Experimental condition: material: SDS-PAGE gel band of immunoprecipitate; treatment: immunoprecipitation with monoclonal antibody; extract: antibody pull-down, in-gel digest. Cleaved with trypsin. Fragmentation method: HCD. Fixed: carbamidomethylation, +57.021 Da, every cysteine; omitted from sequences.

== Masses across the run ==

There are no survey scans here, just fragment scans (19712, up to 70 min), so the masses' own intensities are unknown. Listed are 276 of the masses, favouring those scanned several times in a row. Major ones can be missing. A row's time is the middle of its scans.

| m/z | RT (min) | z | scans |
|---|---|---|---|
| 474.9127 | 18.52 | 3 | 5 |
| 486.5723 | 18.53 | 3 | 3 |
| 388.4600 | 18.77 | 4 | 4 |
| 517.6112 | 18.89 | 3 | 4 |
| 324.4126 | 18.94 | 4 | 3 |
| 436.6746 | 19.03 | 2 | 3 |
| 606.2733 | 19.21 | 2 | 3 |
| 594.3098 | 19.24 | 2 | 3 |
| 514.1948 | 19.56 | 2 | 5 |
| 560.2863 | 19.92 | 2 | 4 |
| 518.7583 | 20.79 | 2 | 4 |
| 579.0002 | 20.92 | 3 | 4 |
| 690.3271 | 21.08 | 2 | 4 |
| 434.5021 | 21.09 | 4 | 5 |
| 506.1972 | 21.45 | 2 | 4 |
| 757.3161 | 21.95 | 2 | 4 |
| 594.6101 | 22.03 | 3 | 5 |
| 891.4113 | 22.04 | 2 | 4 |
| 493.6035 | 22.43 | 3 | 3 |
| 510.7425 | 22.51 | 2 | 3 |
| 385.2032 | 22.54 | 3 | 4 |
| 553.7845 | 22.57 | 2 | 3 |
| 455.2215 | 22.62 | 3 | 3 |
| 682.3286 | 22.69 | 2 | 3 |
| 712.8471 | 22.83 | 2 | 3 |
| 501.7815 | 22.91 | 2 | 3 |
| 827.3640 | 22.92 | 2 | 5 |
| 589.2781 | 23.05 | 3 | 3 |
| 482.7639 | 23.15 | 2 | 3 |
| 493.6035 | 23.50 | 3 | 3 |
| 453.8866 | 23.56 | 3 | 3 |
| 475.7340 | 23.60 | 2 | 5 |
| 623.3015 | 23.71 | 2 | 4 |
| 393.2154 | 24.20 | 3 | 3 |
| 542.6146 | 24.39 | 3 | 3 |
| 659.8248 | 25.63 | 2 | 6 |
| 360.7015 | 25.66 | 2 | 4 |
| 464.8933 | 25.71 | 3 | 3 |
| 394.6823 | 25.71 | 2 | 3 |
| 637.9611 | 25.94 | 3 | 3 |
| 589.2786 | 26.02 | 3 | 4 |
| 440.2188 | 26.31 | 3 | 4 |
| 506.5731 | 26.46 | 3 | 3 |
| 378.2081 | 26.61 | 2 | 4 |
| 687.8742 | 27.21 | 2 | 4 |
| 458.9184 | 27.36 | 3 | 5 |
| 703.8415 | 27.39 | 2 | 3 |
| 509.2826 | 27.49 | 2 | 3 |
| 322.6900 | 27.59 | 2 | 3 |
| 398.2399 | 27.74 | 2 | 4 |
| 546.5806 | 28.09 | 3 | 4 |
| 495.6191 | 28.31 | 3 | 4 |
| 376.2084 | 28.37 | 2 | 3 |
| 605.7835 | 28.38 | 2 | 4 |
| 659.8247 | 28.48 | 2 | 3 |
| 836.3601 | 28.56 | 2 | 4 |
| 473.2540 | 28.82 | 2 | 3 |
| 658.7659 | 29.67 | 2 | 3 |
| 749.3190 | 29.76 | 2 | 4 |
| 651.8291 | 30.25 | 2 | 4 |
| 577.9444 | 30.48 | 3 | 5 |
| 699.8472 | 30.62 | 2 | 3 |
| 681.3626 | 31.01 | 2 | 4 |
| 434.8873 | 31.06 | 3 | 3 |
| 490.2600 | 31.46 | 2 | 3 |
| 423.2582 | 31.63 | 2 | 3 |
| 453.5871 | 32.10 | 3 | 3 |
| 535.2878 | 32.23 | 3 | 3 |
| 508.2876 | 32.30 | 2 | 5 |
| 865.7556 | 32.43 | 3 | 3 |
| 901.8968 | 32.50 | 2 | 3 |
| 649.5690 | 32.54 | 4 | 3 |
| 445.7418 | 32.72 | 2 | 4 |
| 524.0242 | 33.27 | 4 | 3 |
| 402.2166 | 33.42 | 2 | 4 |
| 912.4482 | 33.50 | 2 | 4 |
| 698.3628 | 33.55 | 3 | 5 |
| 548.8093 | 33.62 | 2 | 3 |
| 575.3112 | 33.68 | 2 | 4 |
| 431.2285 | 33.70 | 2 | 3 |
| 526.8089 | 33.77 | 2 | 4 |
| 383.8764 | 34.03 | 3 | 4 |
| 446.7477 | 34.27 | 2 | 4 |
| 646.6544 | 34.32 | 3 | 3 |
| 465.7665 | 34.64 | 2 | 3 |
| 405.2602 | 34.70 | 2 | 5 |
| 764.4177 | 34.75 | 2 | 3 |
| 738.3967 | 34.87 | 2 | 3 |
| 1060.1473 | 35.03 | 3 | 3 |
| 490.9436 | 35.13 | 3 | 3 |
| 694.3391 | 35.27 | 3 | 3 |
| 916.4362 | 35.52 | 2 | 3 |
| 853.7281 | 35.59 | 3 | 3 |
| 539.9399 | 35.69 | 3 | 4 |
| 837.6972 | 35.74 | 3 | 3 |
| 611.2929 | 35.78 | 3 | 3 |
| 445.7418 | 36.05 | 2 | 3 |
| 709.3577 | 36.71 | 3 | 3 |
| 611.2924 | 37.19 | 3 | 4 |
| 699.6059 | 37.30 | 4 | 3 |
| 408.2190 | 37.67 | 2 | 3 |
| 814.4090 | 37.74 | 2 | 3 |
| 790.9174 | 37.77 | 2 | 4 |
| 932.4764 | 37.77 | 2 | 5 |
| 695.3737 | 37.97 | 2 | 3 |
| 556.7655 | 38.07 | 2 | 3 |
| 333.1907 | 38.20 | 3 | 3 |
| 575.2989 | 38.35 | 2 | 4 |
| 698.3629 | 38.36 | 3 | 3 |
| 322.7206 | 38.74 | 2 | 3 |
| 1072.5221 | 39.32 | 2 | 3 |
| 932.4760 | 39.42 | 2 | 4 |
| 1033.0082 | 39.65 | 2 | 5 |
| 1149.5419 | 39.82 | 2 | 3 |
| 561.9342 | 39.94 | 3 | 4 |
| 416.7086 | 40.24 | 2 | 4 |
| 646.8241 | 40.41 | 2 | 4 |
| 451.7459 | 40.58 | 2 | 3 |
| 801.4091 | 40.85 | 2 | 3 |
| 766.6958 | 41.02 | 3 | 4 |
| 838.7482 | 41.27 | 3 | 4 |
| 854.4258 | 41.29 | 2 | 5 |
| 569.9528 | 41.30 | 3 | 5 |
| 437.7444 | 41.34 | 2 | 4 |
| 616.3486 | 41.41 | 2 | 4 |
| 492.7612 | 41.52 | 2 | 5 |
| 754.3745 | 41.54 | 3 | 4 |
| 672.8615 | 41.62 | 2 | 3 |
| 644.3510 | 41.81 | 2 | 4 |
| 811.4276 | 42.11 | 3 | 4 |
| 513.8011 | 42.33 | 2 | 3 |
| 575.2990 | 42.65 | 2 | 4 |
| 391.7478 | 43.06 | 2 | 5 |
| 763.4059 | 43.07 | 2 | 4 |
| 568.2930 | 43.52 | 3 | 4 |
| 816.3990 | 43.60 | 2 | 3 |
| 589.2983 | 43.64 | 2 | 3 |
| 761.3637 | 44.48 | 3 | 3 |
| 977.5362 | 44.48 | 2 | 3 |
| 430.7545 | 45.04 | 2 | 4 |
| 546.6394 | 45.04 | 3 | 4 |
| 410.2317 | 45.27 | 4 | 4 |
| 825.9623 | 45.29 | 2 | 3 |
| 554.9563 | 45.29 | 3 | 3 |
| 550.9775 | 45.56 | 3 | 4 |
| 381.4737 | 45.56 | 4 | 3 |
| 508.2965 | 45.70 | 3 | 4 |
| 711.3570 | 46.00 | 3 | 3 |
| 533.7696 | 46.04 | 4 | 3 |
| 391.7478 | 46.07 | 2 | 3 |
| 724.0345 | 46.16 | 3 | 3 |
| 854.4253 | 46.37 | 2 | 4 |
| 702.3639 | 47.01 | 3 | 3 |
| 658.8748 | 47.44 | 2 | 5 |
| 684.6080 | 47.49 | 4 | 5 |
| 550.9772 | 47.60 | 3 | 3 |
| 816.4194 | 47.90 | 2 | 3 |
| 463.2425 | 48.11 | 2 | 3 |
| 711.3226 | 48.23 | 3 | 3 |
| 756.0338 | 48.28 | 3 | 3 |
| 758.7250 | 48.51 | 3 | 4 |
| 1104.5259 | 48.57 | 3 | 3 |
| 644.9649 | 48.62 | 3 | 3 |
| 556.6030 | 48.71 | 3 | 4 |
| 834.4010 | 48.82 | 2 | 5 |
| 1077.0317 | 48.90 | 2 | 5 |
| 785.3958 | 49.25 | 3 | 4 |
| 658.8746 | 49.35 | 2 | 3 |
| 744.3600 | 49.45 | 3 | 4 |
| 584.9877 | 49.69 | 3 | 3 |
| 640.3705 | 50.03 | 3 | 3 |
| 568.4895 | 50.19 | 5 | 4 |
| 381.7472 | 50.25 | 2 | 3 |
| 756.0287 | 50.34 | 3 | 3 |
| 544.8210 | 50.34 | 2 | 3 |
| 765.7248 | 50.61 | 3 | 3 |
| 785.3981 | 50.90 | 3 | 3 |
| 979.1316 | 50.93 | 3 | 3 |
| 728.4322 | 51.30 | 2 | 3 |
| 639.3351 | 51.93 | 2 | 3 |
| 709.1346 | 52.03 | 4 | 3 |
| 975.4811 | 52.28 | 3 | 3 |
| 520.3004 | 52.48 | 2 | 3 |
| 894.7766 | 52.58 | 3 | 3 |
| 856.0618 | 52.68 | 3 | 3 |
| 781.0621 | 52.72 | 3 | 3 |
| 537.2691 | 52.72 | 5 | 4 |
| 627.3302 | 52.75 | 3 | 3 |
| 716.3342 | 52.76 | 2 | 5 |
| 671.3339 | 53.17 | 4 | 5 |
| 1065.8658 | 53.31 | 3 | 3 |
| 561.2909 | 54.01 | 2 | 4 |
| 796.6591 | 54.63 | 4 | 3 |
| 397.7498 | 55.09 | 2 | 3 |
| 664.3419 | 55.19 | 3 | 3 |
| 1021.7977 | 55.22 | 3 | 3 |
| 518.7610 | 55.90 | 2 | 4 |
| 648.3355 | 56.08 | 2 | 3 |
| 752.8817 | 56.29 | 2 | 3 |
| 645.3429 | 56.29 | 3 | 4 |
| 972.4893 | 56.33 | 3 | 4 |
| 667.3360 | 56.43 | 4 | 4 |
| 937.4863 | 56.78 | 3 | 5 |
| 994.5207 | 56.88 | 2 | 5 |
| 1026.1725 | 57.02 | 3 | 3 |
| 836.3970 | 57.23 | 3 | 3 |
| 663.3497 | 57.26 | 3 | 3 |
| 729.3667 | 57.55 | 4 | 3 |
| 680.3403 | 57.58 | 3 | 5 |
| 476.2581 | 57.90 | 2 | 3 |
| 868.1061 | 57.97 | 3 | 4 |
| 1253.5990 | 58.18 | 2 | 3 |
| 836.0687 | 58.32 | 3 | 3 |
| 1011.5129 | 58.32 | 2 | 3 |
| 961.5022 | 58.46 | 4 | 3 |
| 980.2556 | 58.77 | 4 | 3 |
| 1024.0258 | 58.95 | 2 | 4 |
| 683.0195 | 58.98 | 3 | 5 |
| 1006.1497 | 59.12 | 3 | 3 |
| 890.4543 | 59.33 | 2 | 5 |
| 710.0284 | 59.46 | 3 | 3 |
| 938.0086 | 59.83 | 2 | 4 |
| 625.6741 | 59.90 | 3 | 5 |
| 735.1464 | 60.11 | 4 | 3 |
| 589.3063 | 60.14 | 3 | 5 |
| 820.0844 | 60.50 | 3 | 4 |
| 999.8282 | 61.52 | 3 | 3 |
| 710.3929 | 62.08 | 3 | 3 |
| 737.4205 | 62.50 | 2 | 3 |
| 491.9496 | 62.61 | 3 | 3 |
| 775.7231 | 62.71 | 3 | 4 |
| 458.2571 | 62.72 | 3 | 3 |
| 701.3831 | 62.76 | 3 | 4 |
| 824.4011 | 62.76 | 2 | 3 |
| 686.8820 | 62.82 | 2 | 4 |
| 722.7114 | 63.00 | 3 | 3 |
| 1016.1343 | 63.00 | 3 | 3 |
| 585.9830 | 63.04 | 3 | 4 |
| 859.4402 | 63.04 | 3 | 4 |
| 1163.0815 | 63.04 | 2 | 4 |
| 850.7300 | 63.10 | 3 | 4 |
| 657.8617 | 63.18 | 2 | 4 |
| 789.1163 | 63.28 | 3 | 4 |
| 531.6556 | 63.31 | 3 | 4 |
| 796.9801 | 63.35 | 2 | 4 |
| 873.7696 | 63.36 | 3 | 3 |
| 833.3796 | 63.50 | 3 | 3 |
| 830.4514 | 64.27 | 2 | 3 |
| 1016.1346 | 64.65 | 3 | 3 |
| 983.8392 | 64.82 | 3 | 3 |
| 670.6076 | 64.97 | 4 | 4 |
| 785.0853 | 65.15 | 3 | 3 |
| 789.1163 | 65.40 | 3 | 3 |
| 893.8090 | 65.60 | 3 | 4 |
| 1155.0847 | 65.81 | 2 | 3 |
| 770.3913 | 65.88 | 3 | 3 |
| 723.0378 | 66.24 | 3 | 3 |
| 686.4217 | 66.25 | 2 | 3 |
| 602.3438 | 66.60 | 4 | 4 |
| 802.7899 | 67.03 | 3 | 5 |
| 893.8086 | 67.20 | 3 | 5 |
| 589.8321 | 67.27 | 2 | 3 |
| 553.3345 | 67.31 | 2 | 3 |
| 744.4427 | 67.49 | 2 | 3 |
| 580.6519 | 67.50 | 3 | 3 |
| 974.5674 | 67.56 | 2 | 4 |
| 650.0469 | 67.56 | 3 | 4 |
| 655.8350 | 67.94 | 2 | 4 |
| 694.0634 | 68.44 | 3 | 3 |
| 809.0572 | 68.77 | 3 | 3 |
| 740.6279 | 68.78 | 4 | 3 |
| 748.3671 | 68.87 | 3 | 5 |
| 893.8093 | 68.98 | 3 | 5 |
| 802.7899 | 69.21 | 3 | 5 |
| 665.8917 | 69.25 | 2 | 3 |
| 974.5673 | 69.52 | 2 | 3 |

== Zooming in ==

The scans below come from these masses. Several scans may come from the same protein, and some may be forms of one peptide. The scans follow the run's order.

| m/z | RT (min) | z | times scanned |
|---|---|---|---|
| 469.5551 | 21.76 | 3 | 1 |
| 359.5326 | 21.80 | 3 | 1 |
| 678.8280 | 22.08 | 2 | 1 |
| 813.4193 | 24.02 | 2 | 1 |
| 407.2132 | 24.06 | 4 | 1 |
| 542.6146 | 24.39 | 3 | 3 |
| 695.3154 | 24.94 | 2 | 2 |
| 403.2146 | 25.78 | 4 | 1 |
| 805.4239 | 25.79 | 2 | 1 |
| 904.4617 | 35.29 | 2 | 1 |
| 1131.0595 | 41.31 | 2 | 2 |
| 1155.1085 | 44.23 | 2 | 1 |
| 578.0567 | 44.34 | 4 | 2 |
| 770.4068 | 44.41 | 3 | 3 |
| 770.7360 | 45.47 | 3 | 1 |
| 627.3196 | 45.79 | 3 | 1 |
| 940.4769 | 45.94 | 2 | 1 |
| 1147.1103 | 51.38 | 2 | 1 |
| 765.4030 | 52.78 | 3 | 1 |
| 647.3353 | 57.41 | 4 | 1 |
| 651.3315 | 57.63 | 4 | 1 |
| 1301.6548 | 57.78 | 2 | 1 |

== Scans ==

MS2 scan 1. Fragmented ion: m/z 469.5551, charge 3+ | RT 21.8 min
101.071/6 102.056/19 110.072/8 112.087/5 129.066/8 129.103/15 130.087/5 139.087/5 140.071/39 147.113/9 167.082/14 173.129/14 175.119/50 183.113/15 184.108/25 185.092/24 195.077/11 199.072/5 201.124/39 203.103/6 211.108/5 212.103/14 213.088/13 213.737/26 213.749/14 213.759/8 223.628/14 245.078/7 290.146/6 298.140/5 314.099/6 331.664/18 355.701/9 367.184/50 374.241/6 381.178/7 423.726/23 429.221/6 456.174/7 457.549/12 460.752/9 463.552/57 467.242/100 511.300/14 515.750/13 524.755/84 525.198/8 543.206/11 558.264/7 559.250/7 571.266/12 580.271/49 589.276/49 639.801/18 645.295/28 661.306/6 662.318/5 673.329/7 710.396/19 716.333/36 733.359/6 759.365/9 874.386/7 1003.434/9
Likeliest peptide: QTEDSLASERDR (prob. 99%)
Fragment assignments:
ion	m/z
y1	175.119
y2	290.146
y3^2	223.628
y5	662.318
y5^2	331.664
y6	733.359
y6^2	367.184
y7^2	423.726
y8^2	467.242
y9^2	524.755
y10^2	589.276
y11^2	639.801
y3-17	429.221
y4-17	558.264
y5-17	645.295
y6-17	716.333
y9-18^2	515.750
y10-18^2	580.271
b2-18	212.103
b2-17	213.088
b4-18	456.174
b5-18	543.206
a1	101.071
precursor-18^3	463.552
internal SL-28	173.129
internal SL-18	183.113
internal SL	201.124
internal ED	245.078
immonium E	102.056
immonium R-17	112.087

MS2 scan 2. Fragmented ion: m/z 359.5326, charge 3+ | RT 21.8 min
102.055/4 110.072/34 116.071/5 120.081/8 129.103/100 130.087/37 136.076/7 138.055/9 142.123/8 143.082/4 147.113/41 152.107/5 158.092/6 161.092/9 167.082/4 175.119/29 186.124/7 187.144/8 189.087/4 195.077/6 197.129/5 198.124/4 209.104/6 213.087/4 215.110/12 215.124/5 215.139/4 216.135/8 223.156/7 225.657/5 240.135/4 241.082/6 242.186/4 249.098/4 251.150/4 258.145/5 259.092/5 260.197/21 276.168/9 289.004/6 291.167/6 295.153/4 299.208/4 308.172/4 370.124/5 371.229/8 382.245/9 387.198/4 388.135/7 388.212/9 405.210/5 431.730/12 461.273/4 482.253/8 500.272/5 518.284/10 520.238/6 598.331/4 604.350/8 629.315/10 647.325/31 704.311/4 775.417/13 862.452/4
Likeliest peptide: LTSKEEELK (prob. 99%)
Fragment assignments:
ion	m/z
y1	147.113
y2	260.197
y4	518.284
y5	647.325
y6	775.417
y6^2	388.212
y7	862.452
y7^2	431.730
y8^2	482.253
b2	215.139
y1-18	129.103
y1-17	130.087
y2-18	242.186
y3-18	371.229
y4-18	500.272
y5-18	629.315
b2-18	197.129
a2	187.144
internal EEE-18	370.124
internal EEE	388.135
immonium E	102.055

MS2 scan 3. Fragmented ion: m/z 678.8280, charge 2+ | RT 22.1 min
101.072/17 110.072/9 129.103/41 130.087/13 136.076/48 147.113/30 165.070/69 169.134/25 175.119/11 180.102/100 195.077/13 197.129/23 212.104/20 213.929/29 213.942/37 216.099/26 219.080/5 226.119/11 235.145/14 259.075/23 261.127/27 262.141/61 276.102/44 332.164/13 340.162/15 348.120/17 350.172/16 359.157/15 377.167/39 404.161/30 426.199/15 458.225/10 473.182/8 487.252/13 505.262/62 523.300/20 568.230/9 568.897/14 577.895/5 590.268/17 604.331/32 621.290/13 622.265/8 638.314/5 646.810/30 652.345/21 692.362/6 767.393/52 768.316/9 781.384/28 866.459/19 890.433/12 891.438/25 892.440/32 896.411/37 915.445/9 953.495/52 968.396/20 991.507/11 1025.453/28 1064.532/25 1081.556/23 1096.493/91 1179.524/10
Likeliest peptide: M(ox)QQSVYVKDDK (prob. 99%)
Fragment assignments:
ion	m/z
y1	147.113
y2	262.141
y3	377.167
y4	505.262
y5	604.331
y6	767.393
y7	866.459
y8	953.495
y9	1081.556
b2	276.102
b3	404.161
y1-18	129.103
y1-17	130.087
y3-18	359.157
y4-18	487.252
y9-17	1064.532
b2-64	212.104
b2-17	259.075
b3-64	340.162
b4-18	473.182
internal SVY-18	332.164
internal SVY	350.172
internal VKDD	458.225
immonium Q	101.072
immonium Y	136.076

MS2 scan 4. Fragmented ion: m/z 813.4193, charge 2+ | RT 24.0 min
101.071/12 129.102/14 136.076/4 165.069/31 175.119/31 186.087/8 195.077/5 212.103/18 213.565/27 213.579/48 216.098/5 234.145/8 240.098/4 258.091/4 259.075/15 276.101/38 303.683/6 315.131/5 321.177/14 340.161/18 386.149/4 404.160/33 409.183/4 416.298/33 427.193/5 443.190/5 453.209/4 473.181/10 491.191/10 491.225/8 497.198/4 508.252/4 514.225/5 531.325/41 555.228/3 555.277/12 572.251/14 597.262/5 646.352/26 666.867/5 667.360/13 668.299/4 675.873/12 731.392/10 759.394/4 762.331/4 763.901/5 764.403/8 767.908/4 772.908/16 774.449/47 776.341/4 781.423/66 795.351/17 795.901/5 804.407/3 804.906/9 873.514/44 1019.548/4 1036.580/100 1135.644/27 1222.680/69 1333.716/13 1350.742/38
Against scan 3, the neutral mass is about 269.18 Da heavier. Shared peaks include scan 3's b2 and b3. Shifted by that mass: scan 3's y1 to 416.298 (y3 here), y2 to 531.325 (y4 here), y3 to 646.352 (y5 here), y4 to 774.449 (y6 here), y5 to 873.514 (y7 here).
Likeliest peptide: M(ox)QQSVYVKDDKIR (prob. 99%)
Fragment assignments:
ion	m/z
y1	175.119
y3	416.298
y4	531.325
y5	646.352
y6	774.449
y7	873.514
y8	1036.580
y9	1135.644
y10	1222.680
y11	1350.742
y11^2	675.873
b2	276.101
b3	404.160
b4	491.191
y8-17	1019.548
y11-17	1333.716
y11-18^2	666.867
y11-17^2	667.360
y12-17^2	731.392
b2-64	212.103
b2-18	258.091
b2-17	259.075
b3-64	340.161
b3-18	386.149
b4-64	427.193
b4-18	473.181
b5-18	572.251
b10-17^2	597.262
precursor-64^2	781.423
precursor-17^2	804.906
internal QS	216.098
immonium Q	101.071
immonium Y	136.076

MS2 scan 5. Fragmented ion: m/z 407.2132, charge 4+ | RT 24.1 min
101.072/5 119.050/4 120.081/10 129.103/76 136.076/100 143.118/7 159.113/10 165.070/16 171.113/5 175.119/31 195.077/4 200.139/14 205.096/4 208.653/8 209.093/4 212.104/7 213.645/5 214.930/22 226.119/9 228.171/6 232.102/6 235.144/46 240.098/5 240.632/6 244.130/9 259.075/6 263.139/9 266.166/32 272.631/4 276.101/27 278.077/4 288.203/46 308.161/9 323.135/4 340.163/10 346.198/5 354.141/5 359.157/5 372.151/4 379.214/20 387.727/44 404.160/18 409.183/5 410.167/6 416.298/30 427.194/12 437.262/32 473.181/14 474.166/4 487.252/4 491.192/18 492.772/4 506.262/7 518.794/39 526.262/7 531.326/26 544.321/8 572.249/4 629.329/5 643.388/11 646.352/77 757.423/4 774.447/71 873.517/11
The same neutral mass as scan 4, at another charge and at about the same time. Recurring here: that scan's b3, b4, y1, y3, y4, y5, y6 and y7.
Likeliest peptide: M(ox)QQSVYVKDDKIR (prob. 99%)
Fragment assignments:
ion	m/z
y1	175.119
y2	288.203
y3	416.298
y3^2	208.653
y4	531.326
y4^2	266.166
y5	646.352
y6	774.447
y6^2	387.727
y7	873.517
y7^2	437.262
y8^2	518.794
y8^3	346.198
b2	276.101
b3	404.160
b4	491.192
y3-17^2	200.139
y5-17	629.329
y6-17	757.423
b2-64	212.104
b2-17	259.075
b3-64	340.163
b4-64	427.194
b4-18	473.181
b4-17	474.166
b5-64	526.262
b5-18	572.249
internal VK	228.171
internal VY-28	235.144
internal KD	244.130
internal VY	263.139
internal KDD	359.157
internal KDDK	487.252
internal YVKD	506.262
immonium Q	101.072
immonium Y	136.076

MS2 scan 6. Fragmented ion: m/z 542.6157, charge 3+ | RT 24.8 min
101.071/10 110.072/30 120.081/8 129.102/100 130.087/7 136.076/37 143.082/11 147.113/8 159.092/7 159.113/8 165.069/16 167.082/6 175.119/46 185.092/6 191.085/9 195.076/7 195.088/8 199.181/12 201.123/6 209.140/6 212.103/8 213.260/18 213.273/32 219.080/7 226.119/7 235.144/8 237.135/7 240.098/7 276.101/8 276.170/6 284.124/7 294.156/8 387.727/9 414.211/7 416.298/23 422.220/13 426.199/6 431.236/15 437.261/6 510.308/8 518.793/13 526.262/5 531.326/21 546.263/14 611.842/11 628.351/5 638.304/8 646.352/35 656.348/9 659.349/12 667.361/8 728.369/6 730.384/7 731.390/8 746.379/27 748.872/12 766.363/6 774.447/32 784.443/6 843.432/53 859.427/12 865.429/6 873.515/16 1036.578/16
The same neutral mass as scan 4, in a different charge state. The peaks in common include that scan's b2, y1, y3, y4, y5, y6, y7 and y8.
Likeliest peptide: M(ox)QQSVYVKDDKIR (prob. 99%)
Fragment assignments:
ion	m/z
y1	175.119
y3	416.298
y4	531.326
y5	646.352
y6	774.447
y6^2	387.727
y7	873.515
y7^2	437.261
y8	1036.578
y8^2	518.793
y10^2	611.842
b2	276.101
y11-17^2	667.361
y12-17^2	731.390
b2-64	212.103
b5-64	526.262
immonium Q	101.071
immonium Y	136.076
Probable co-eluting peptide: KGHVSFKPSLDQQR (3+, m/z 542.96): y3 431.236, y4 546.263, b6 656.348, y5 659.349, y6 746.379, b7 784.443, y7 843.432

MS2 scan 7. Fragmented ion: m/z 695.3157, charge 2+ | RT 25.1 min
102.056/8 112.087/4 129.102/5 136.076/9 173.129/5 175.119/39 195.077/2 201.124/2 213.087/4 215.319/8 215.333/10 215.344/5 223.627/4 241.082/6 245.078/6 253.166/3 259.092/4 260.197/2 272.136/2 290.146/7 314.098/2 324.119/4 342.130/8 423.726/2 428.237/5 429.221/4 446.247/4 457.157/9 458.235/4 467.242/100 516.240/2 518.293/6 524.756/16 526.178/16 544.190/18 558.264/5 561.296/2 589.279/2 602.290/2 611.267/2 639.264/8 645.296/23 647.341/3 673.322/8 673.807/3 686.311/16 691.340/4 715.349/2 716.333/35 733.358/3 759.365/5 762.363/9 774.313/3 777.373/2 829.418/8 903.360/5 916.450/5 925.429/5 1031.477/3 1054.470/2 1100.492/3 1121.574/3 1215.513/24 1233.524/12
Relative to scan 1, this peptide measures about 17.03 Da lighter. Recurring here: that scan's y1, y2, y6, y7^2, y8^2, y9^2 and y10^2.
Likeliest peptide: (pyro)-QTEDSLASERDR (prob. 99%)
Fragment assignments:
ion	m/z
y1	175.119
y2	290.146
y3	446.247
y6	733.358
y7^2	423.726
y8^2	467.242
y9^2	524.756
y10^2	589.279
b2	213.087
b3	342.130
b4	457.157
b5	544.190
b10	1100.492
b11	1215.513
y2-18	272.136
y3-18	428.237
y3-17	429.221
y4-17	558.264
y5-17	645.296
y6-18	715.349
y6-17	716.333
y7-17	829.418
y8-17	916.450
y8-18^2	458.235
y9-17	1031.477
y9-17^2	516.240
b2-18	195.077
b3-18	324.119
b5-18	526.178
b6-18	639.264
precursor-18^2	686.311
internal SL-28	173.129
internal SL	201.124
internal ED	245.078
immonium E	102.056
immonium R-17	112.087

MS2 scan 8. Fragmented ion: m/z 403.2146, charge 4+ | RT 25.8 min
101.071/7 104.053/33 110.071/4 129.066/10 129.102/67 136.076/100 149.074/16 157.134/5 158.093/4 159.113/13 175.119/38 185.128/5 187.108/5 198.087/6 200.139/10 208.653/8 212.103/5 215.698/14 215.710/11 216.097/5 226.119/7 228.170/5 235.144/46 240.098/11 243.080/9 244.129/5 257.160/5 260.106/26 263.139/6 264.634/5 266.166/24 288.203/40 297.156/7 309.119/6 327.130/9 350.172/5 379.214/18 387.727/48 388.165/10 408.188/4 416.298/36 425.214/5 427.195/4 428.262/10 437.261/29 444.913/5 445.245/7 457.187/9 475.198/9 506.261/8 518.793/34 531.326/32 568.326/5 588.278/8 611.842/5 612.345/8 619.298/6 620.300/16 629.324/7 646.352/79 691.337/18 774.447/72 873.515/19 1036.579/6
Compared with scan 5, this peptide measures about 15.99 Da lighter. Recurring here: scan 5's y4, y4^2, y5, y6, y6^2, y7, y7^2 and y8^2. Moved by the same mass: that scan's b2 to 260.106, b3 to 388.165, b4 to 475.198.
Likeliest peptide: MQQSVYVKDDKIR (prob. 99%)
Fragment assignments:
ion	m/z
y1	175.119
y2	288.203
y3	416.298
y3^2	208.653
y4	531.326
y4^2	266.166
y5	646.352
y6	774.447
y6^2	387.727
y7	873.515
y7^2	437.261
y8	1036.579
y8^2	518.793
y9^2	568.326
y10^2	611.842
b2	260.106
b3	388.165
b4	475.198
y1-17	158.093
y3-17^2	200.139
y4-18^2	257.160
y5-17	629.324
b2-17	243.080
b4-18	457.187
internal SV-28	159.113
internal SV	187.108
internal QS-18	198.087
internal QS	216.097
internal VK	228.170
internal VY-28	235.144
internal KD	244.129
internal VY	263.139
internal SVY	350.172
internal YVKD	506.261
immonium Q	101.071
immonium M	104.053
immonium Y	136.076
y10^2+i	612.345

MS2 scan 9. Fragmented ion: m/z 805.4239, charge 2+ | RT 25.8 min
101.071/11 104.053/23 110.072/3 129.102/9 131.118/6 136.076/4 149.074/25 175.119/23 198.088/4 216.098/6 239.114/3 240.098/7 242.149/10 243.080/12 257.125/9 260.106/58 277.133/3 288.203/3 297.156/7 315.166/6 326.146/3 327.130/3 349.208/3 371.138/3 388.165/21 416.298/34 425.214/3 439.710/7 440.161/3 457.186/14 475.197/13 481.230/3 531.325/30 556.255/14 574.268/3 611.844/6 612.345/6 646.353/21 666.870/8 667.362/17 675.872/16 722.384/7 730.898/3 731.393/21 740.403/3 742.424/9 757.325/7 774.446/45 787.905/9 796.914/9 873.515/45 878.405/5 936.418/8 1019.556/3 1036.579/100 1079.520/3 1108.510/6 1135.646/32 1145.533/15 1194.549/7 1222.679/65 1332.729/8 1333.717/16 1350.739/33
The same neutral mass as scan 8, in a different charge state and at about the same time. Shared peaks include scan 8's y2, y3, y4, y5, y6, y7, y8 and y10^2.
Likeliest peptide: MQQSVYVKDDKIR (prob. 99%)
Fragment assignments:
ion	m/z
y1	175.119
y2	288.203
y3	416.298
y4	531.325
y5	646.353
y6	774.446
y7	873.515
y8	1036.579
y9	1135.646
y10	1222.679
y10^2	611.844
y11	1350.739
y11^2	675.872
b2	260.106
b3	388.165
b4	475.197
b5	574.268
b9	1079.520
b10	1194.549
y8-17	1019.556
y11-18	1332.729
y11-17	1333.717
y11-18^2	666.870
y11-17^2	667.362
y12-18^2	730.898
y12-17^2	731.393
b2-17	243.080
b3-17	371.138
b4-18	457.186
b5-18	556.255
precursor-17^2	796.914
internal QS-18	198.088
internal QS	216.098
internal QQ	257.125
internal QSV-18	297.156
internal QSV	315.166
immonium Q	101.071
immonium M	104.053
immonium Y	136.076
y10^2+i	612.345

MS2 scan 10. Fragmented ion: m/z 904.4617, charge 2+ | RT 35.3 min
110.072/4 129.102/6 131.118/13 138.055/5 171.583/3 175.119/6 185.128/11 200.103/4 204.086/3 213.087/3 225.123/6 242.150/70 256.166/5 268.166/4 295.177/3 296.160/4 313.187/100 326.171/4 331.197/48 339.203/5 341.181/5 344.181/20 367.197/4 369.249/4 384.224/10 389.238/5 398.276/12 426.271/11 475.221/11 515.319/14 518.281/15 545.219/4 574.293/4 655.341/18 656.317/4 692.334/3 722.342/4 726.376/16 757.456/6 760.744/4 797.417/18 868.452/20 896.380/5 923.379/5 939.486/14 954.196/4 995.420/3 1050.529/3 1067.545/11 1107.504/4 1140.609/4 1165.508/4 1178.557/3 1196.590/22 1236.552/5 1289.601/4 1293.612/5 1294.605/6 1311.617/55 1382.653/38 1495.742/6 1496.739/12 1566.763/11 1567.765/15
Likeliest peptide: LQALAN(deam)EQAAAAHELEK (prob. 99%)
Fragment assignments:
ion	m/z
y3	389.238
y4	518.281
y5	655.341
y6	726.376
y7	797.417
y8	868.452
y9	939.486
y10	1067.545
y11	1196.590
y12	1311.617
y12^2	656.317
y13	1382.653
y14	1495.742
y15	1566.763
b2	242.150
b3	313.187
b4	426.271
y1-18	129.102
y10-17	1050.529
y12-18	1293.612
b2-17	225.123
b3-18	295.177
b3-17	296.160
a4	398.276
internal AL	185.128
internal QA	200.103
internal ALA	256.166
internal QALA	384.224
immonium H	110.072
y12-18+i	1294.605
y15+i	1567.765

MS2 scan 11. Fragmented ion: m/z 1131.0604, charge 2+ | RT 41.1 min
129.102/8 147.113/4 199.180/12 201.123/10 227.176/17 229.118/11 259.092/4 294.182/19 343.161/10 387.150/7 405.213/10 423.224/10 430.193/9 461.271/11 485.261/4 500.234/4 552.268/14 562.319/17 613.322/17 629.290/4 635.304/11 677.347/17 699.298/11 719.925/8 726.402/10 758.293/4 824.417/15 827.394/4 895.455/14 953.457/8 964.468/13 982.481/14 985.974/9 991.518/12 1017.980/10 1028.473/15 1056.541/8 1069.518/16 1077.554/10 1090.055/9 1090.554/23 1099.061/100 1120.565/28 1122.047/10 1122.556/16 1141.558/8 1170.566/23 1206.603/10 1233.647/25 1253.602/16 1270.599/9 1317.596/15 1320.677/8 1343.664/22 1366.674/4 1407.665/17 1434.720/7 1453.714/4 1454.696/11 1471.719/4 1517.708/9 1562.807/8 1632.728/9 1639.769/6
Likeliest peptide: LLEEQLQHEISNKM(ox)EEFK (prob. 99%)
Fragment assignments:
ion	m/z
y1	147.113
y2	294.182
y3	423.224
y4	552.268
y5	699.298
y6	827.394
y8	1028.473
y9	1141.558
y10	1270.599
y11	1407.665
y15^2	953.457
y16^2	1017.980
b2	227.176
b4	485.261
b5	613.322
b6	726.402
b8	991.518
b9	1120.565
b10	1233.647
b11	1320.677
b12	1434.720
b13	1562.807
y1-18	129.102
y3-18	405.213
y5-64	635.304
y8-64	964.468
y9-64	1077.554
y10-64	1206.603
y11-64	1343.664
y12-64	1471.719
y12-18	1517.708
y16-64^2	985.974
a2	199.180
precursor-64^2	1099.061
precursor-18^2	1122.047
precursor-17^2	1122.556
internal EEQ	387.150
internal LEEQ	500.234
Probable co-eluting peptide: DLNSQADSLM(ox)TSSAFDTSQVK (2+, m/z 1131.02): b2 229.118, b3 343.161, b4 430.193, y4 461.271, y5 562.319, b6 629.290, y6 677.347, y7 824.417, y8 895.455, y9 982.481, y10 1069.518, y11 1170.566, y12 1317.596

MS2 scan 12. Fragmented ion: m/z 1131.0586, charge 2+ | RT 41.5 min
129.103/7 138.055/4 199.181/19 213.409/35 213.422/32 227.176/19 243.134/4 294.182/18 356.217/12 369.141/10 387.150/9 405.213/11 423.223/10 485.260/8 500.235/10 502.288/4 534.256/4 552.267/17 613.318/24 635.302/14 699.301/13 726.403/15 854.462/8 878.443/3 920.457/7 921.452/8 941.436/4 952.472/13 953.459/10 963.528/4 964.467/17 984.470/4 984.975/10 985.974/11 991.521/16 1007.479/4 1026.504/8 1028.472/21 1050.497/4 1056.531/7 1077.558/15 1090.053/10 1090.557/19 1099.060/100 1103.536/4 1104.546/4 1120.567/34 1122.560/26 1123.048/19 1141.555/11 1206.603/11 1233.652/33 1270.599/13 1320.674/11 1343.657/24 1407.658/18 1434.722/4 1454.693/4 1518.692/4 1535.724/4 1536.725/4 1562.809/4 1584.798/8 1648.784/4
The same precursor as scan 11 and at about the same time. Recurring here: scan 11's y3, y4, y5, y8, y9, y10, y11 and y15^2.
Likeliest peptide: LLEEQLQHEISNKM(ox)EEFK (prob. 99%)
Fragment assignments:
ion	m/z
y2	294.182
y3	423.223
y4	552.267
y5	699.301
y7	941.436
y8	1028.472
y9	1141.555
y10	1270.599
y11	1407.658
y12	1535.724
y15^2	953.459
b2	227.176
b3	356.217
b4	485.260
b5	613.318
b6	726.403
b7	854.462
b8	991.521
b9	1120.567
b10	1233.652
b11	1320.674
b12	1434.722
b13	1562.809
b16^2	984.470
y1-18	129.103
y3-18	405.213
y4-18	534.256
y5-64	635.302
y8-64	964.467
y9-64	1077.558
y10-64	1206.603
y11-64	1343.657
y12-17	1518.692
y13-64	1584.798
y15-64^2	921.452
b9-17	1103.536
a2	199.181
a8	963.528
precursor-64^2	1099.060
internal LE	243.134
internal EEQ-18	369.141
internal EEQ	387.150
internal LEEQ	500.235
b9-17+i	1104.546
y12+i	1536.725

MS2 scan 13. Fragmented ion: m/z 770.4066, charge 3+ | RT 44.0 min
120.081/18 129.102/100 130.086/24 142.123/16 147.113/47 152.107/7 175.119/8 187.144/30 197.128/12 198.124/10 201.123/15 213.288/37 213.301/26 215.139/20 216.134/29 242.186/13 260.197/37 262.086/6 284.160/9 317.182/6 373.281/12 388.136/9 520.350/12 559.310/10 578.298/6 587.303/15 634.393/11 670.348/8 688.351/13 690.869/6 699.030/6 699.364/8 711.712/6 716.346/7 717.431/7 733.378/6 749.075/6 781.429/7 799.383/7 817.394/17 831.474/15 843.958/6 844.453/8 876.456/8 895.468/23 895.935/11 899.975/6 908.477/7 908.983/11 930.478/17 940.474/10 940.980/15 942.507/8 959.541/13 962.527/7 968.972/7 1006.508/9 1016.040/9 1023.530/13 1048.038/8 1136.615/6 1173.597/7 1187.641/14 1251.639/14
Against scan 2, the neutral mass is about 1232.62 Da heavier. Shared peaks include that scan's b2, y1 and y2. Moved by the same mass, divided by the ion's charge: that scan's y7^2 to 1048.038 (y17^2 here).
Likeliest peptide: LTSKEEELKDIQNM(ox)NFLLK (prob. 99%)
Fragment assignments:
ion	m/z
y1	147.113
y2	260.197
y3	373.281
y3^2	187.144
y4	520.350
y5	634.393
y6	781.429
y7	895.468
y8	1023.530
y9	1136.615
y10	1251.639
y15^2	940.474
y17^2	1048.038
y17^3	699.030
b2	215.139
b5	559.310
b6	688.351
b7	817.394
b8	930.478
b10	1173.597
b10^2	587.303
b16^2	968.972
y1-18	129.102
y1-17	130.086
y2-18	242.186
y6-64	717.431
y7-64	831.474
y8-17	1006.508
y10-64	1187.641
y15-64^2	908.477
y17-64^2	1016.040
b2-18	197.128
b3-18	284.160
b6-18	670.348
b7-18	799.383
b10-18^2	578.298
b12-17^2	699.364
precursor-64^3	749.075
internal SK-18	198.124
internal SK	216.134
internal NM(ox)	262.086
internal TSK	317.182
internal EEE	388.136
immonium F	120.081
y15-64^2+i	908.983
y15^2+i	940.980

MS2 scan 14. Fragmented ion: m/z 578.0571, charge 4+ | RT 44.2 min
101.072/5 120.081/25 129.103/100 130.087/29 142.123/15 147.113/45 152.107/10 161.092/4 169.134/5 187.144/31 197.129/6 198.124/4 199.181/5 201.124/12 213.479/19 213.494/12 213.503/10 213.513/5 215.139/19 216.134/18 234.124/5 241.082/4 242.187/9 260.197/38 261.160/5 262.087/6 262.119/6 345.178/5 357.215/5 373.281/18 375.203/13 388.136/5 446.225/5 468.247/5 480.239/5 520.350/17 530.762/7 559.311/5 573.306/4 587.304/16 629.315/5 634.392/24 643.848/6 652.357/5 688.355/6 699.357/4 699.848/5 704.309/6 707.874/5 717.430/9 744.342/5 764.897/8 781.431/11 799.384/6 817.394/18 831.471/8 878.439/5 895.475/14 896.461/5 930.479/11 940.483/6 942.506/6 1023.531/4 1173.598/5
Same neutral mass as scan 13, in a different charge state and at about the same time. Recurring here: scan 13's y3, y3^2, y4, y5, y6, y7, y8 and y15^2.
Likeliest peptide: LTSKEEELKDIQNM(ox)NFLLK (prob. 99%)
Fragment assignments:
ion	m/z
y1	147.113
y2	260.197
y3	373.281
y3^2	187.144
y4	520.350
y5	634.392
y6	781.431
y7	895.475
y8	1023.531
y15^2	940.483
b2	215.139
b5	559.311
b6	688.355
b7	817.394
b8	930.479
b10	1173.598
b10^2	587.304
b11^2	643.848
b12^2	707.874
b13^2	764.897
y1-18	129.103
y1-17	130.087
y2-18	242.187
y6-64	717.430
y7-64	831.471
y7-17	878.439
b2-18	197.129
b7-18	799.384
b12-17^2	699.357
internal SK-18	198.124
internal SK	216.134
internal NF-28	234.124
internal FL	261.160
internal NM(ox)	262.087
internal NF	262.119
internal SKE	345.178
internal LKD	357.215
internal NFL	375.203
internal EEE	388.136
internal TSKE	446.225
immonium Q	101.072
immonium F	120.081

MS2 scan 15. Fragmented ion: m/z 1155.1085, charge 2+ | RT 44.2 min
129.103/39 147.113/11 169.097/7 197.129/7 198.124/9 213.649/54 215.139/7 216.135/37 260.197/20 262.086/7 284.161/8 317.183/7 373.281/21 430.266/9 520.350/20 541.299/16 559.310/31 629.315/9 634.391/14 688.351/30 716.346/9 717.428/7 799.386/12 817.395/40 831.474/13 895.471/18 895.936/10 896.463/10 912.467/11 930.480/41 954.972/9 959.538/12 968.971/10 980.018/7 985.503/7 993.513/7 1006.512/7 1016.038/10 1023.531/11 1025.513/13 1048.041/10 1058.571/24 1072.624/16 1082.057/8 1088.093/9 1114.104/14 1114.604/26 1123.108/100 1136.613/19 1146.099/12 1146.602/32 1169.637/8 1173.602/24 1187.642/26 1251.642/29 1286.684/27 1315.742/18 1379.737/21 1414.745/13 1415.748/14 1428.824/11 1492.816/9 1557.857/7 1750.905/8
Same neutral mass as scan 14, in a different charge state and at about the same time. The peaks in common include that scan's b10, y1, y2, y3, y4, y5, y7 and y8.
Likeliest peptide: LTSKEEELKDIQNM(ox)NFLLK (prob. 99%)
Fragment assignments:
ion	m/z
y1	147.113
y2	260.197
y3	373.281
y4	520.350
y5	634.391
y7	895.471
y8	1023.531
y9	1136.613
y10	1251.642
y11	1379.737
y12	1492.816
y14	1750.905
y17^2	1048.041
b2	215.139
b4	430.266
b5	559.310
b6	688.351
b7	817.395
b8	930.480
b9	1058.571
b10	1173.602
b11	1286.684
b12	1414.745
b16^2	968.971
b17^2	1025.513
b18^2	1082.057
y1-18	129.103
y6-64	717.428
y7-64	831.474
y8-64	959.538
y8-17	1006.512
y10-64	1187.642
y11-64	1315.742
y12-64	1428.824
y13-64	1557.857
y17-64^2	1016.038
b2-18	197.129
b3-18	284.161
b5-18	541.299
b7-18	799.386
b8-18	912.467
precursor-64^2	1123.108
precursor-18^2	1146.099
precursor-17^2	1146.602
internal SK-18	198.124
internal SK	216.135
internal NM(ox)	262.086
internal TSK	317.183
b12+i	1415.748

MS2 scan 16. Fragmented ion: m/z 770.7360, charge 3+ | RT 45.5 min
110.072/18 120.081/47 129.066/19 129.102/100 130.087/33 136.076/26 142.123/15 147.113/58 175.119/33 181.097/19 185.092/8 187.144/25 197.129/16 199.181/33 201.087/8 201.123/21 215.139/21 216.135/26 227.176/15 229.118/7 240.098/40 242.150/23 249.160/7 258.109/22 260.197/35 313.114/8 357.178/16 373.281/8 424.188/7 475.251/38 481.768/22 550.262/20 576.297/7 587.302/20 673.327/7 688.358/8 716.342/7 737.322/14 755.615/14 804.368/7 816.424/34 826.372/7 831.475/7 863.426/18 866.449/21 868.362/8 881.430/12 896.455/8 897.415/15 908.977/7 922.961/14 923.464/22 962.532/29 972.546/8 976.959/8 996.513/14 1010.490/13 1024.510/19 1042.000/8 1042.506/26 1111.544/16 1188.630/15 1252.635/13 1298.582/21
Relative to scan 15, the neutral mass is about 0.98 Da heavier. The peaks in common include that scan's b2, b6, y1, y2 and y3. Shifted by that mass: that scan's y7 to 896.455, y8 to 1024.510, y10 to 1252.635.
Likeliest peptide: LTSKEEELKDIQN(deam)M(ox)NFLLK (prob. 55%); alternatively LTSKEEELKDIQNM(ox)N(deam)FLLK (prob. 40%)
Same sequence; the site is what is uncertain.
Fragment assignments under the best match:
ion	m/z
y1	147.113
y2	260.197
y3	373.281
y3^2	187.144
y7	896.455
y8	1024.510
y10	1252.635
b2	215.139
b6	688.358
b10^2	587.302
y1-18	129.102
y1-17	130.087
y10-64	1188.630
y16-17^2	996.513
b2-18	197.129
internal DIQ	357.178
immonium F	120.081

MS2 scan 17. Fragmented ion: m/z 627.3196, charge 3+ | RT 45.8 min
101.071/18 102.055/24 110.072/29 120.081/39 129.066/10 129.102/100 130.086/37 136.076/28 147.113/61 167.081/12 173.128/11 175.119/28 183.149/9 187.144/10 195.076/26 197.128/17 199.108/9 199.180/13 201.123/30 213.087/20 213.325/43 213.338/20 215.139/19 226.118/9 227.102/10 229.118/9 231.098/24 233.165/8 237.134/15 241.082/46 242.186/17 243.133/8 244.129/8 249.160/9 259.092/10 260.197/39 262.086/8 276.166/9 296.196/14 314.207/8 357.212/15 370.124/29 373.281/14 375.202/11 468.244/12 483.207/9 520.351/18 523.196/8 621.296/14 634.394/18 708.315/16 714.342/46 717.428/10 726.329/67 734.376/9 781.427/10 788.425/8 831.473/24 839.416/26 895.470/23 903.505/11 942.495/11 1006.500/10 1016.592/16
Relative to scan 13, this peptide measures about 429.26 Da lighter. Recurring here: that scan's y1, y2, y3, y3^2, y4, y5, y6 and y7. Moved by the same mass: that scan's b6 to 259.092 (b2 here).
Likeliest peptide: EEELKDIQNM(ox)NFLLK (prob. 99%)
Fragment assignments:
ion	m/z
y1	147.113
y2	260.197
y3	373.281
y3^2	187.144
y4	520.351
y5	634.394
y6	781.427
y7	895.470
b2	259.092
y1-18	129.102
y1-17	130.086
y2-18	242.186
y6-64	717.428
y7-64	831.473
y8-17	1006.500
b2-18	241.082
b3-18	370.124
b4-18	483.207
b6-18	726.329
b7-18	839.416
a1	102.055
a2	231.098
internal LKD	357.212
internal NFL	375.202
internal NM(ox)NF	523.196
immonium Q	101.071
immonium F	120.081

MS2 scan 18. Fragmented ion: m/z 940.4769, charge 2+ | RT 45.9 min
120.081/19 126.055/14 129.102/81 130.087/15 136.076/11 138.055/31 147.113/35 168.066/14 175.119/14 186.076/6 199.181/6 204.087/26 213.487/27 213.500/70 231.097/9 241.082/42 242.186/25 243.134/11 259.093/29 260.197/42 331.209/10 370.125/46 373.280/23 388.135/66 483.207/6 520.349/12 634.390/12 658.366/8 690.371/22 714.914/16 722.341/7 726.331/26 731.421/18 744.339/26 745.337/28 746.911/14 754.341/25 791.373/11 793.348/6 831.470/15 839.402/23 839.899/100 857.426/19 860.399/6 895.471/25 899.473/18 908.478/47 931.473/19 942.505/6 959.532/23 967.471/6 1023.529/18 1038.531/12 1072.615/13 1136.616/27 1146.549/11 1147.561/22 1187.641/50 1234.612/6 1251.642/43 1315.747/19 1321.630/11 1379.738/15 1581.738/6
The same neutral mass as scan 17, in a different charge state and at about the same time. The peaks in common include that scan's b2, y1, y2, y3, y4, y5 and y7.
Likeliest peptide: EEELKDIQNM(ox)NFLLK (prob. 99%)
Fragment assignments:
ion	m/z
y1	147.113
y2	260.197
y3	373.280
y4	520.349
y5	634.390
y7	895.471
y8	1023.529
y9	1136.616
y10	1251.642
y11	1379.738
y11^2	690.371
y12^2	746.911
b2	259.093
b3	388.135
b6	744.339
b7	857.426
b12^2	754.341
y1-18	129.102
y1-17	130.087
y2-18	242.186
y7-64	831.470
y8-64	959.532
y9-64	1072.615
y10-64	1187.641
y10-17	1234.612
y12-64^2	714.914
b2-18	241.082
b3-18	370.125
b4-18	483.207
b6-18	726.331
b8-18	967.471
b12-18^2	745.337
a2	231.097
precursor-64^2	908.478
precursor-18^2	931.473
internal EL	243.134
immonium F	120.081

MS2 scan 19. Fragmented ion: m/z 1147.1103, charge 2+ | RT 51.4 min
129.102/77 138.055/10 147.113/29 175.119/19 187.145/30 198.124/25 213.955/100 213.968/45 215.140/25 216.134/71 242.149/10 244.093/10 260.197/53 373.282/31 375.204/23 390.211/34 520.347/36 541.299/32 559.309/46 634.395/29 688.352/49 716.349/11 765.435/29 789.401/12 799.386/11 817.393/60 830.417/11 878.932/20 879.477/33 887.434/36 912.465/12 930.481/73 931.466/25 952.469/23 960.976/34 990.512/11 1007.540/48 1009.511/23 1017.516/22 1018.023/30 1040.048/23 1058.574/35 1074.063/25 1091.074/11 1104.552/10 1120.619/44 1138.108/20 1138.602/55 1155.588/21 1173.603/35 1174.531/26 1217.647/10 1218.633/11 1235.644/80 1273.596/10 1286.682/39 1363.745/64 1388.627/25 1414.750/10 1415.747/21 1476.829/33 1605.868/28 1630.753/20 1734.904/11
Against scan 13, this peptide measures about 15.99 Da lighter. The peaks in common include that scan's b7, b8, b10, y1, y2, y3, y4 and y5. Moved by the same mass, divided by the ion's charge: scan 13's b16^2 to 960.976, y6 to 765.435, y7 to 879.477, y8 to 1007.540, y9 to 1120.619.
Likeliest peptide: LTSKEEELKDIQNMNFLLK (prob. 99%)
Fragment assignments:
ion	m/z
y1	147.113
y2	260.197
y3	373.282
y4	520.347
y5	634.395
y6	765.435
y7	879.477
y8	1007.540
y9	1120.619
y10	1235.644
y11	1363.745
y12	1476.829
y13	1605.868
y14	1734.904
y17^2	1040.048
b2	215.140
b5	559.309
b6	688.352
b7	817.393
b8	930.481
b9	1058.574
b10	1173.603
b11	1286.682
b12	1414.750
b14^2	830.417
b15^2	887.434
b16^2	960.976
b17^2	1017.516
b18^2	1074.063
y1-18	129.102
y8-17	990.512
y10-18	1217.647
y10-17	1218.633
b5-18	541.299
b7-18	799.386
b8-18	912.465
b10-18	1155.588
b15-17^2	878.932
b16-17^2	952.469
a2	187.145
a7	789.401
precursor-18^2	1138.108
precursor-17^2	1138.602
internal SK-18	198.124
internal SK	216.134
internal IQ	242.149
internal NFL	375.204
b17^2+i	1018.023

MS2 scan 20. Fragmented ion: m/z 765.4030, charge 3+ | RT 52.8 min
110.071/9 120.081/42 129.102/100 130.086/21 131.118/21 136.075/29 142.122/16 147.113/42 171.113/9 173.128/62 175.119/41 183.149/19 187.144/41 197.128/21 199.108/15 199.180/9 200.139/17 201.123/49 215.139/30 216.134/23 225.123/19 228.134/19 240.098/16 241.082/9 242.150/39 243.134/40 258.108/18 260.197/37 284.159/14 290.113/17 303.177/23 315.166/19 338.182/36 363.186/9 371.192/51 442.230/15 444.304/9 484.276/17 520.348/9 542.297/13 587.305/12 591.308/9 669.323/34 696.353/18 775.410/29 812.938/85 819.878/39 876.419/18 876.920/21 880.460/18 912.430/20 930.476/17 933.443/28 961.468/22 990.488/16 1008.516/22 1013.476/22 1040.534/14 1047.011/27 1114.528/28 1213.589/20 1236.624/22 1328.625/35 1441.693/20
Relative to scan 19, this peptide measures about 0.98 Da heavier. The peaks in common include that scan's b2, b8, y1, y2 and y4. Shifted by that mass, divided by the ion's charge: scan 19's b16^2 to 961.468, y7 to 880.460, y8 to 1008.516, y10 to 1236.624, y17^2 to 1040.534.
Likeliest peptide: LTSKEEELKDIQN(deam)MNFLLK (prob. 60%); alternatively LTSKEEELKDIQNMN(deam)FLLK (prob. 35%)
Same sequence; the site is what is uncertain.
Fragment assignments under the best match:
ion	m/z
y1	147.113
y2	260.197
y3^2	187.144
y4	520.348
y7	880.460
y8	1008.516
y10	1236.624
y17^2	1040.534
b2	215.139
b8	930.476
b10^2	587.305
b16^2	961.468
y1-18	129.102
y1-17	130.086
b2-18	197.128
b3-18	284.159
immonium F	120.081

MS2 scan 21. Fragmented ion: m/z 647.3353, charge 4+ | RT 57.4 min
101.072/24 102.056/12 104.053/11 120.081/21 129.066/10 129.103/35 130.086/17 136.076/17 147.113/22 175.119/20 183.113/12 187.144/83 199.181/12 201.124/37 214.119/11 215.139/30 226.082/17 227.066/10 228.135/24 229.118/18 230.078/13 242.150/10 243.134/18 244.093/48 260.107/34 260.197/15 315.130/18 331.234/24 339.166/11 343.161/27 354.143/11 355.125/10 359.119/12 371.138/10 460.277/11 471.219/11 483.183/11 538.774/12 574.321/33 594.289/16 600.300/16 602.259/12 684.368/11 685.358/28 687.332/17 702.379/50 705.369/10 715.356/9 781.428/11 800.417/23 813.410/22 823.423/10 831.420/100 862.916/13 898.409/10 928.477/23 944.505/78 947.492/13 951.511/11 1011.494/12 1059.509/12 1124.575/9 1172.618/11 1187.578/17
Likeliest peptide: VNKEESLQMQVQDILEQNEALK (prob. 99%)
Fragment assignments:
ion	m/z
y1	147.113
y2	260.197
y3	331.234
y4	460.277
y5	574.321
y6	702.379
y7	831.420
y8	944.505
y10	1172.618
b2	214.119
b5	600.300
b6	687.332
b7	800.417
b8	928.477
b9	1059.509
b10	1187.578
b10^2	594.289
y1-18	129.103
y1-17	130.086
y6-18	684.368
y6-17	685.358
y7-18	813.410
internal SL-18	183.113
internal SL	201.124
internal LE-28	215.139
internal QV	228.135
internal DI	229.118
internal LQ	242.150
internal LE	243.134
internal QD	244.093
internal QM	260.107
internal NEA	315.130
internal VQD	343.161
internal QVQD	471.219
immonium Q	101.072
immonium E	102.056
immonium M	104.053

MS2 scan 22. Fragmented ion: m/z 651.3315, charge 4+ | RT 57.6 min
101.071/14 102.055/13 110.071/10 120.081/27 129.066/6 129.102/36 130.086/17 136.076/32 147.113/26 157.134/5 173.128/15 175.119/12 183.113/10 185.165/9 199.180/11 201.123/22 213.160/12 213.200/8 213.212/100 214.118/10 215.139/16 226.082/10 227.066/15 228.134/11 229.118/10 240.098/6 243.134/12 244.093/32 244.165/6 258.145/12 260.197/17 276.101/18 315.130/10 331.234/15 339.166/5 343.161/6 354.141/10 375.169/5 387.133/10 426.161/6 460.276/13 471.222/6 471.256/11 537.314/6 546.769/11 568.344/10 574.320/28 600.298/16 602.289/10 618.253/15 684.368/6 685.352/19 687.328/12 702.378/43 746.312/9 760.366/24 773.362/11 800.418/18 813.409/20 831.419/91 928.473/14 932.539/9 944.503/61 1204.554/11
Against scan 21, this peptide measures about 15.98 Da heavier. The peaks in common include that scan's y1, y2, y3, y4, y5, y6, y7 and y8. Shifted by that mass, divided by the ion's charge: that scan's b10^2 to 602.289.
Likeliest peptide: VNKEESLQM(ox)QVQDILEQNEALK (prob. 99%)
Fragment assignments:
ion	m/z
y1	147.113
y2	260.197
y3	331.234
y4	460.276
y5	574.320
y6	702.378
y7	831.419
y8	944.503
b2	214.118
b4	471.256
b5	600.298
b6	687.328
b7	800.418
b8	928.473
b10^2	602.289
b13^2	773.362
y1-18	129.102
y1-17	130.086
y6-18	684.368
y6-17	685.352
y7-18	813.409
internal SL-28	173.128
internal SL-18	183.113
internal SL	201.123
internal LE-28	215.139
internal QV	228.134
internal DI	229.118
internal LE	243.134
internal QD	244.093
internal KE	258.145
internal QM(ox)	276.101
internal NEA	315.130
internal VQD	343.161
internal M(ox)QV	375.169
internal QVQD	471.222
immonium Q	101.071
immonium E	102.055

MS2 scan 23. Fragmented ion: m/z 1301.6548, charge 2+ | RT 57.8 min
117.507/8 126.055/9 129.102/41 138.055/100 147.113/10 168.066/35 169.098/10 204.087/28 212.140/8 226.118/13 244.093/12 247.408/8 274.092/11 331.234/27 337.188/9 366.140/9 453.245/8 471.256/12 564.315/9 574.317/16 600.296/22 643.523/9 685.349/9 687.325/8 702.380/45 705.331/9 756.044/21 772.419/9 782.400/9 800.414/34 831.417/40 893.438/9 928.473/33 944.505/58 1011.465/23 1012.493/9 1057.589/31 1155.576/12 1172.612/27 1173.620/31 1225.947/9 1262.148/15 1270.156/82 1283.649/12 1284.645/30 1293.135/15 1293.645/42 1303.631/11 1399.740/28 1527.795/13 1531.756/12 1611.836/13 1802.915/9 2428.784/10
Same neutral mass as scan 22, at another charge and at about the same time. Recurring here: that scan's b7, b8, y1, y3, y5, y6, y7 and y8.
Likeliest peptide: VNKEESLQM(ox)QVQDILEQNEALK (prob. 99%)
Fragment assignments:
ion	m/z
y1	147.113
y3	331.234
y5	574.317
y6	702.380
y7	831.417
y8	944.505
y9	1057.589
y10	1172.612
y12	1399.740
y13	1527.795
y15	1802.915
b4	471.256
b5	600.296
b6	687.325
b7	800.414
b8	928.473
y1-18	129.102
y6-17	685.349
y10-17	1155.576
y11-17	1283.649
y15-17^2	893.438
b4-18	453.245
b7-18	782.400
a7	772.419
precursor-17^2	1293.135
internal QD	244.093
y10+i	1173.620
precursor-17^2+i	1293.645

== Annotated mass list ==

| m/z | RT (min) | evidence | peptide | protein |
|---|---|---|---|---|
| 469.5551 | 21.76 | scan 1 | QTEDSLASERDR | KTN1 |
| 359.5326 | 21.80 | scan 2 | LTSKEEELK | KTN1 |
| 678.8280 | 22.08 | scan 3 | M(ox)QQSVYVKDDK | KTN1 |
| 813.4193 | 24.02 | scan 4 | M(ox)QQSVYVKDDKIR | KTN1 |
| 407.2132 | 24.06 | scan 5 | M(ox)QQSVYVKDDKIR | KTN1 |
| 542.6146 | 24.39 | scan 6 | M(ox)QQSVYVKDDKIR | KTN1 |
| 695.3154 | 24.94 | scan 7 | (pyro)-QTEDSLASERDR | KTN1 |
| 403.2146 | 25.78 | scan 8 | MQQSVYVKDDKIR | KTN1 |
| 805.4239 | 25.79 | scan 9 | MQQSVYVKDDKIR | KTN1 |
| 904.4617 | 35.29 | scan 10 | LQALAN(deam)EQAAAAHELEK | KTN1 |
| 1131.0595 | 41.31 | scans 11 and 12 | LLEEQLQHEISNKM(ox)EEFK | KTN1 |
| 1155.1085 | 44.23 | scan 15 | LTSKEEELKDIQNM(ox)NFLLK | KTN1 |
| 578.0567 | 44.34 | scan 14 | LTSKEEELKDIQNM(ox)NFLLK | KTN1 |
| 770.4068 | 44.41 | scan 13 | LTSKEEELKDIQNM(ox)NFLLK | KTN1 |
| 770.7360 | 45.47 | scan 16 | LTSKEEELKDIQN(deam)M(ox)NFLLK (site uncertain) | KTN1 |
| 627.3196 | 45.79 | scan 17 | EEELKDIQNM(ox)NFLLK | KTN1 |
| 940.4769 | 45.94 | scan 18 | EEELKDIQNM(ox)NFLLK | KTN1 |
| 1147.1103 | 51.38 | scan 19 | LTSKEEELKDIQNMNFLLK | KTN1 |
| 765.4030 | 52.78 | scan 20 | LTSKEEELKDIQN(deam)MNFLLK (site uncertain) | KTN1 |
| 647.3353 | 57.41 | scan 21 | VNKEESLQMQVQDILEQNEALK | KTN1 |
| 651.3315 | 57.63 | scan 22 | VNKEESLQM(ox)QVQDILEQNEALK | KTN1 |
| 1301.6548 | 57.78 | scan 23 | VNKEESLQM(ox)QVQDILEQNEALK | KTN1 |

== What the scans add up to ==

- Scans 1, 2, 3, 4, 5, 6, 7, 8, 9, 10, 11, 12, 13, 14, 15, 16, 17, 18, 19, 20, 21, 22 and 23: 9 peptides of Kinectin (KTN1, Q86UP2, Homo sapiens). These scans cover residues 561-582, 618-648 and 654-701 of its 1357 residues.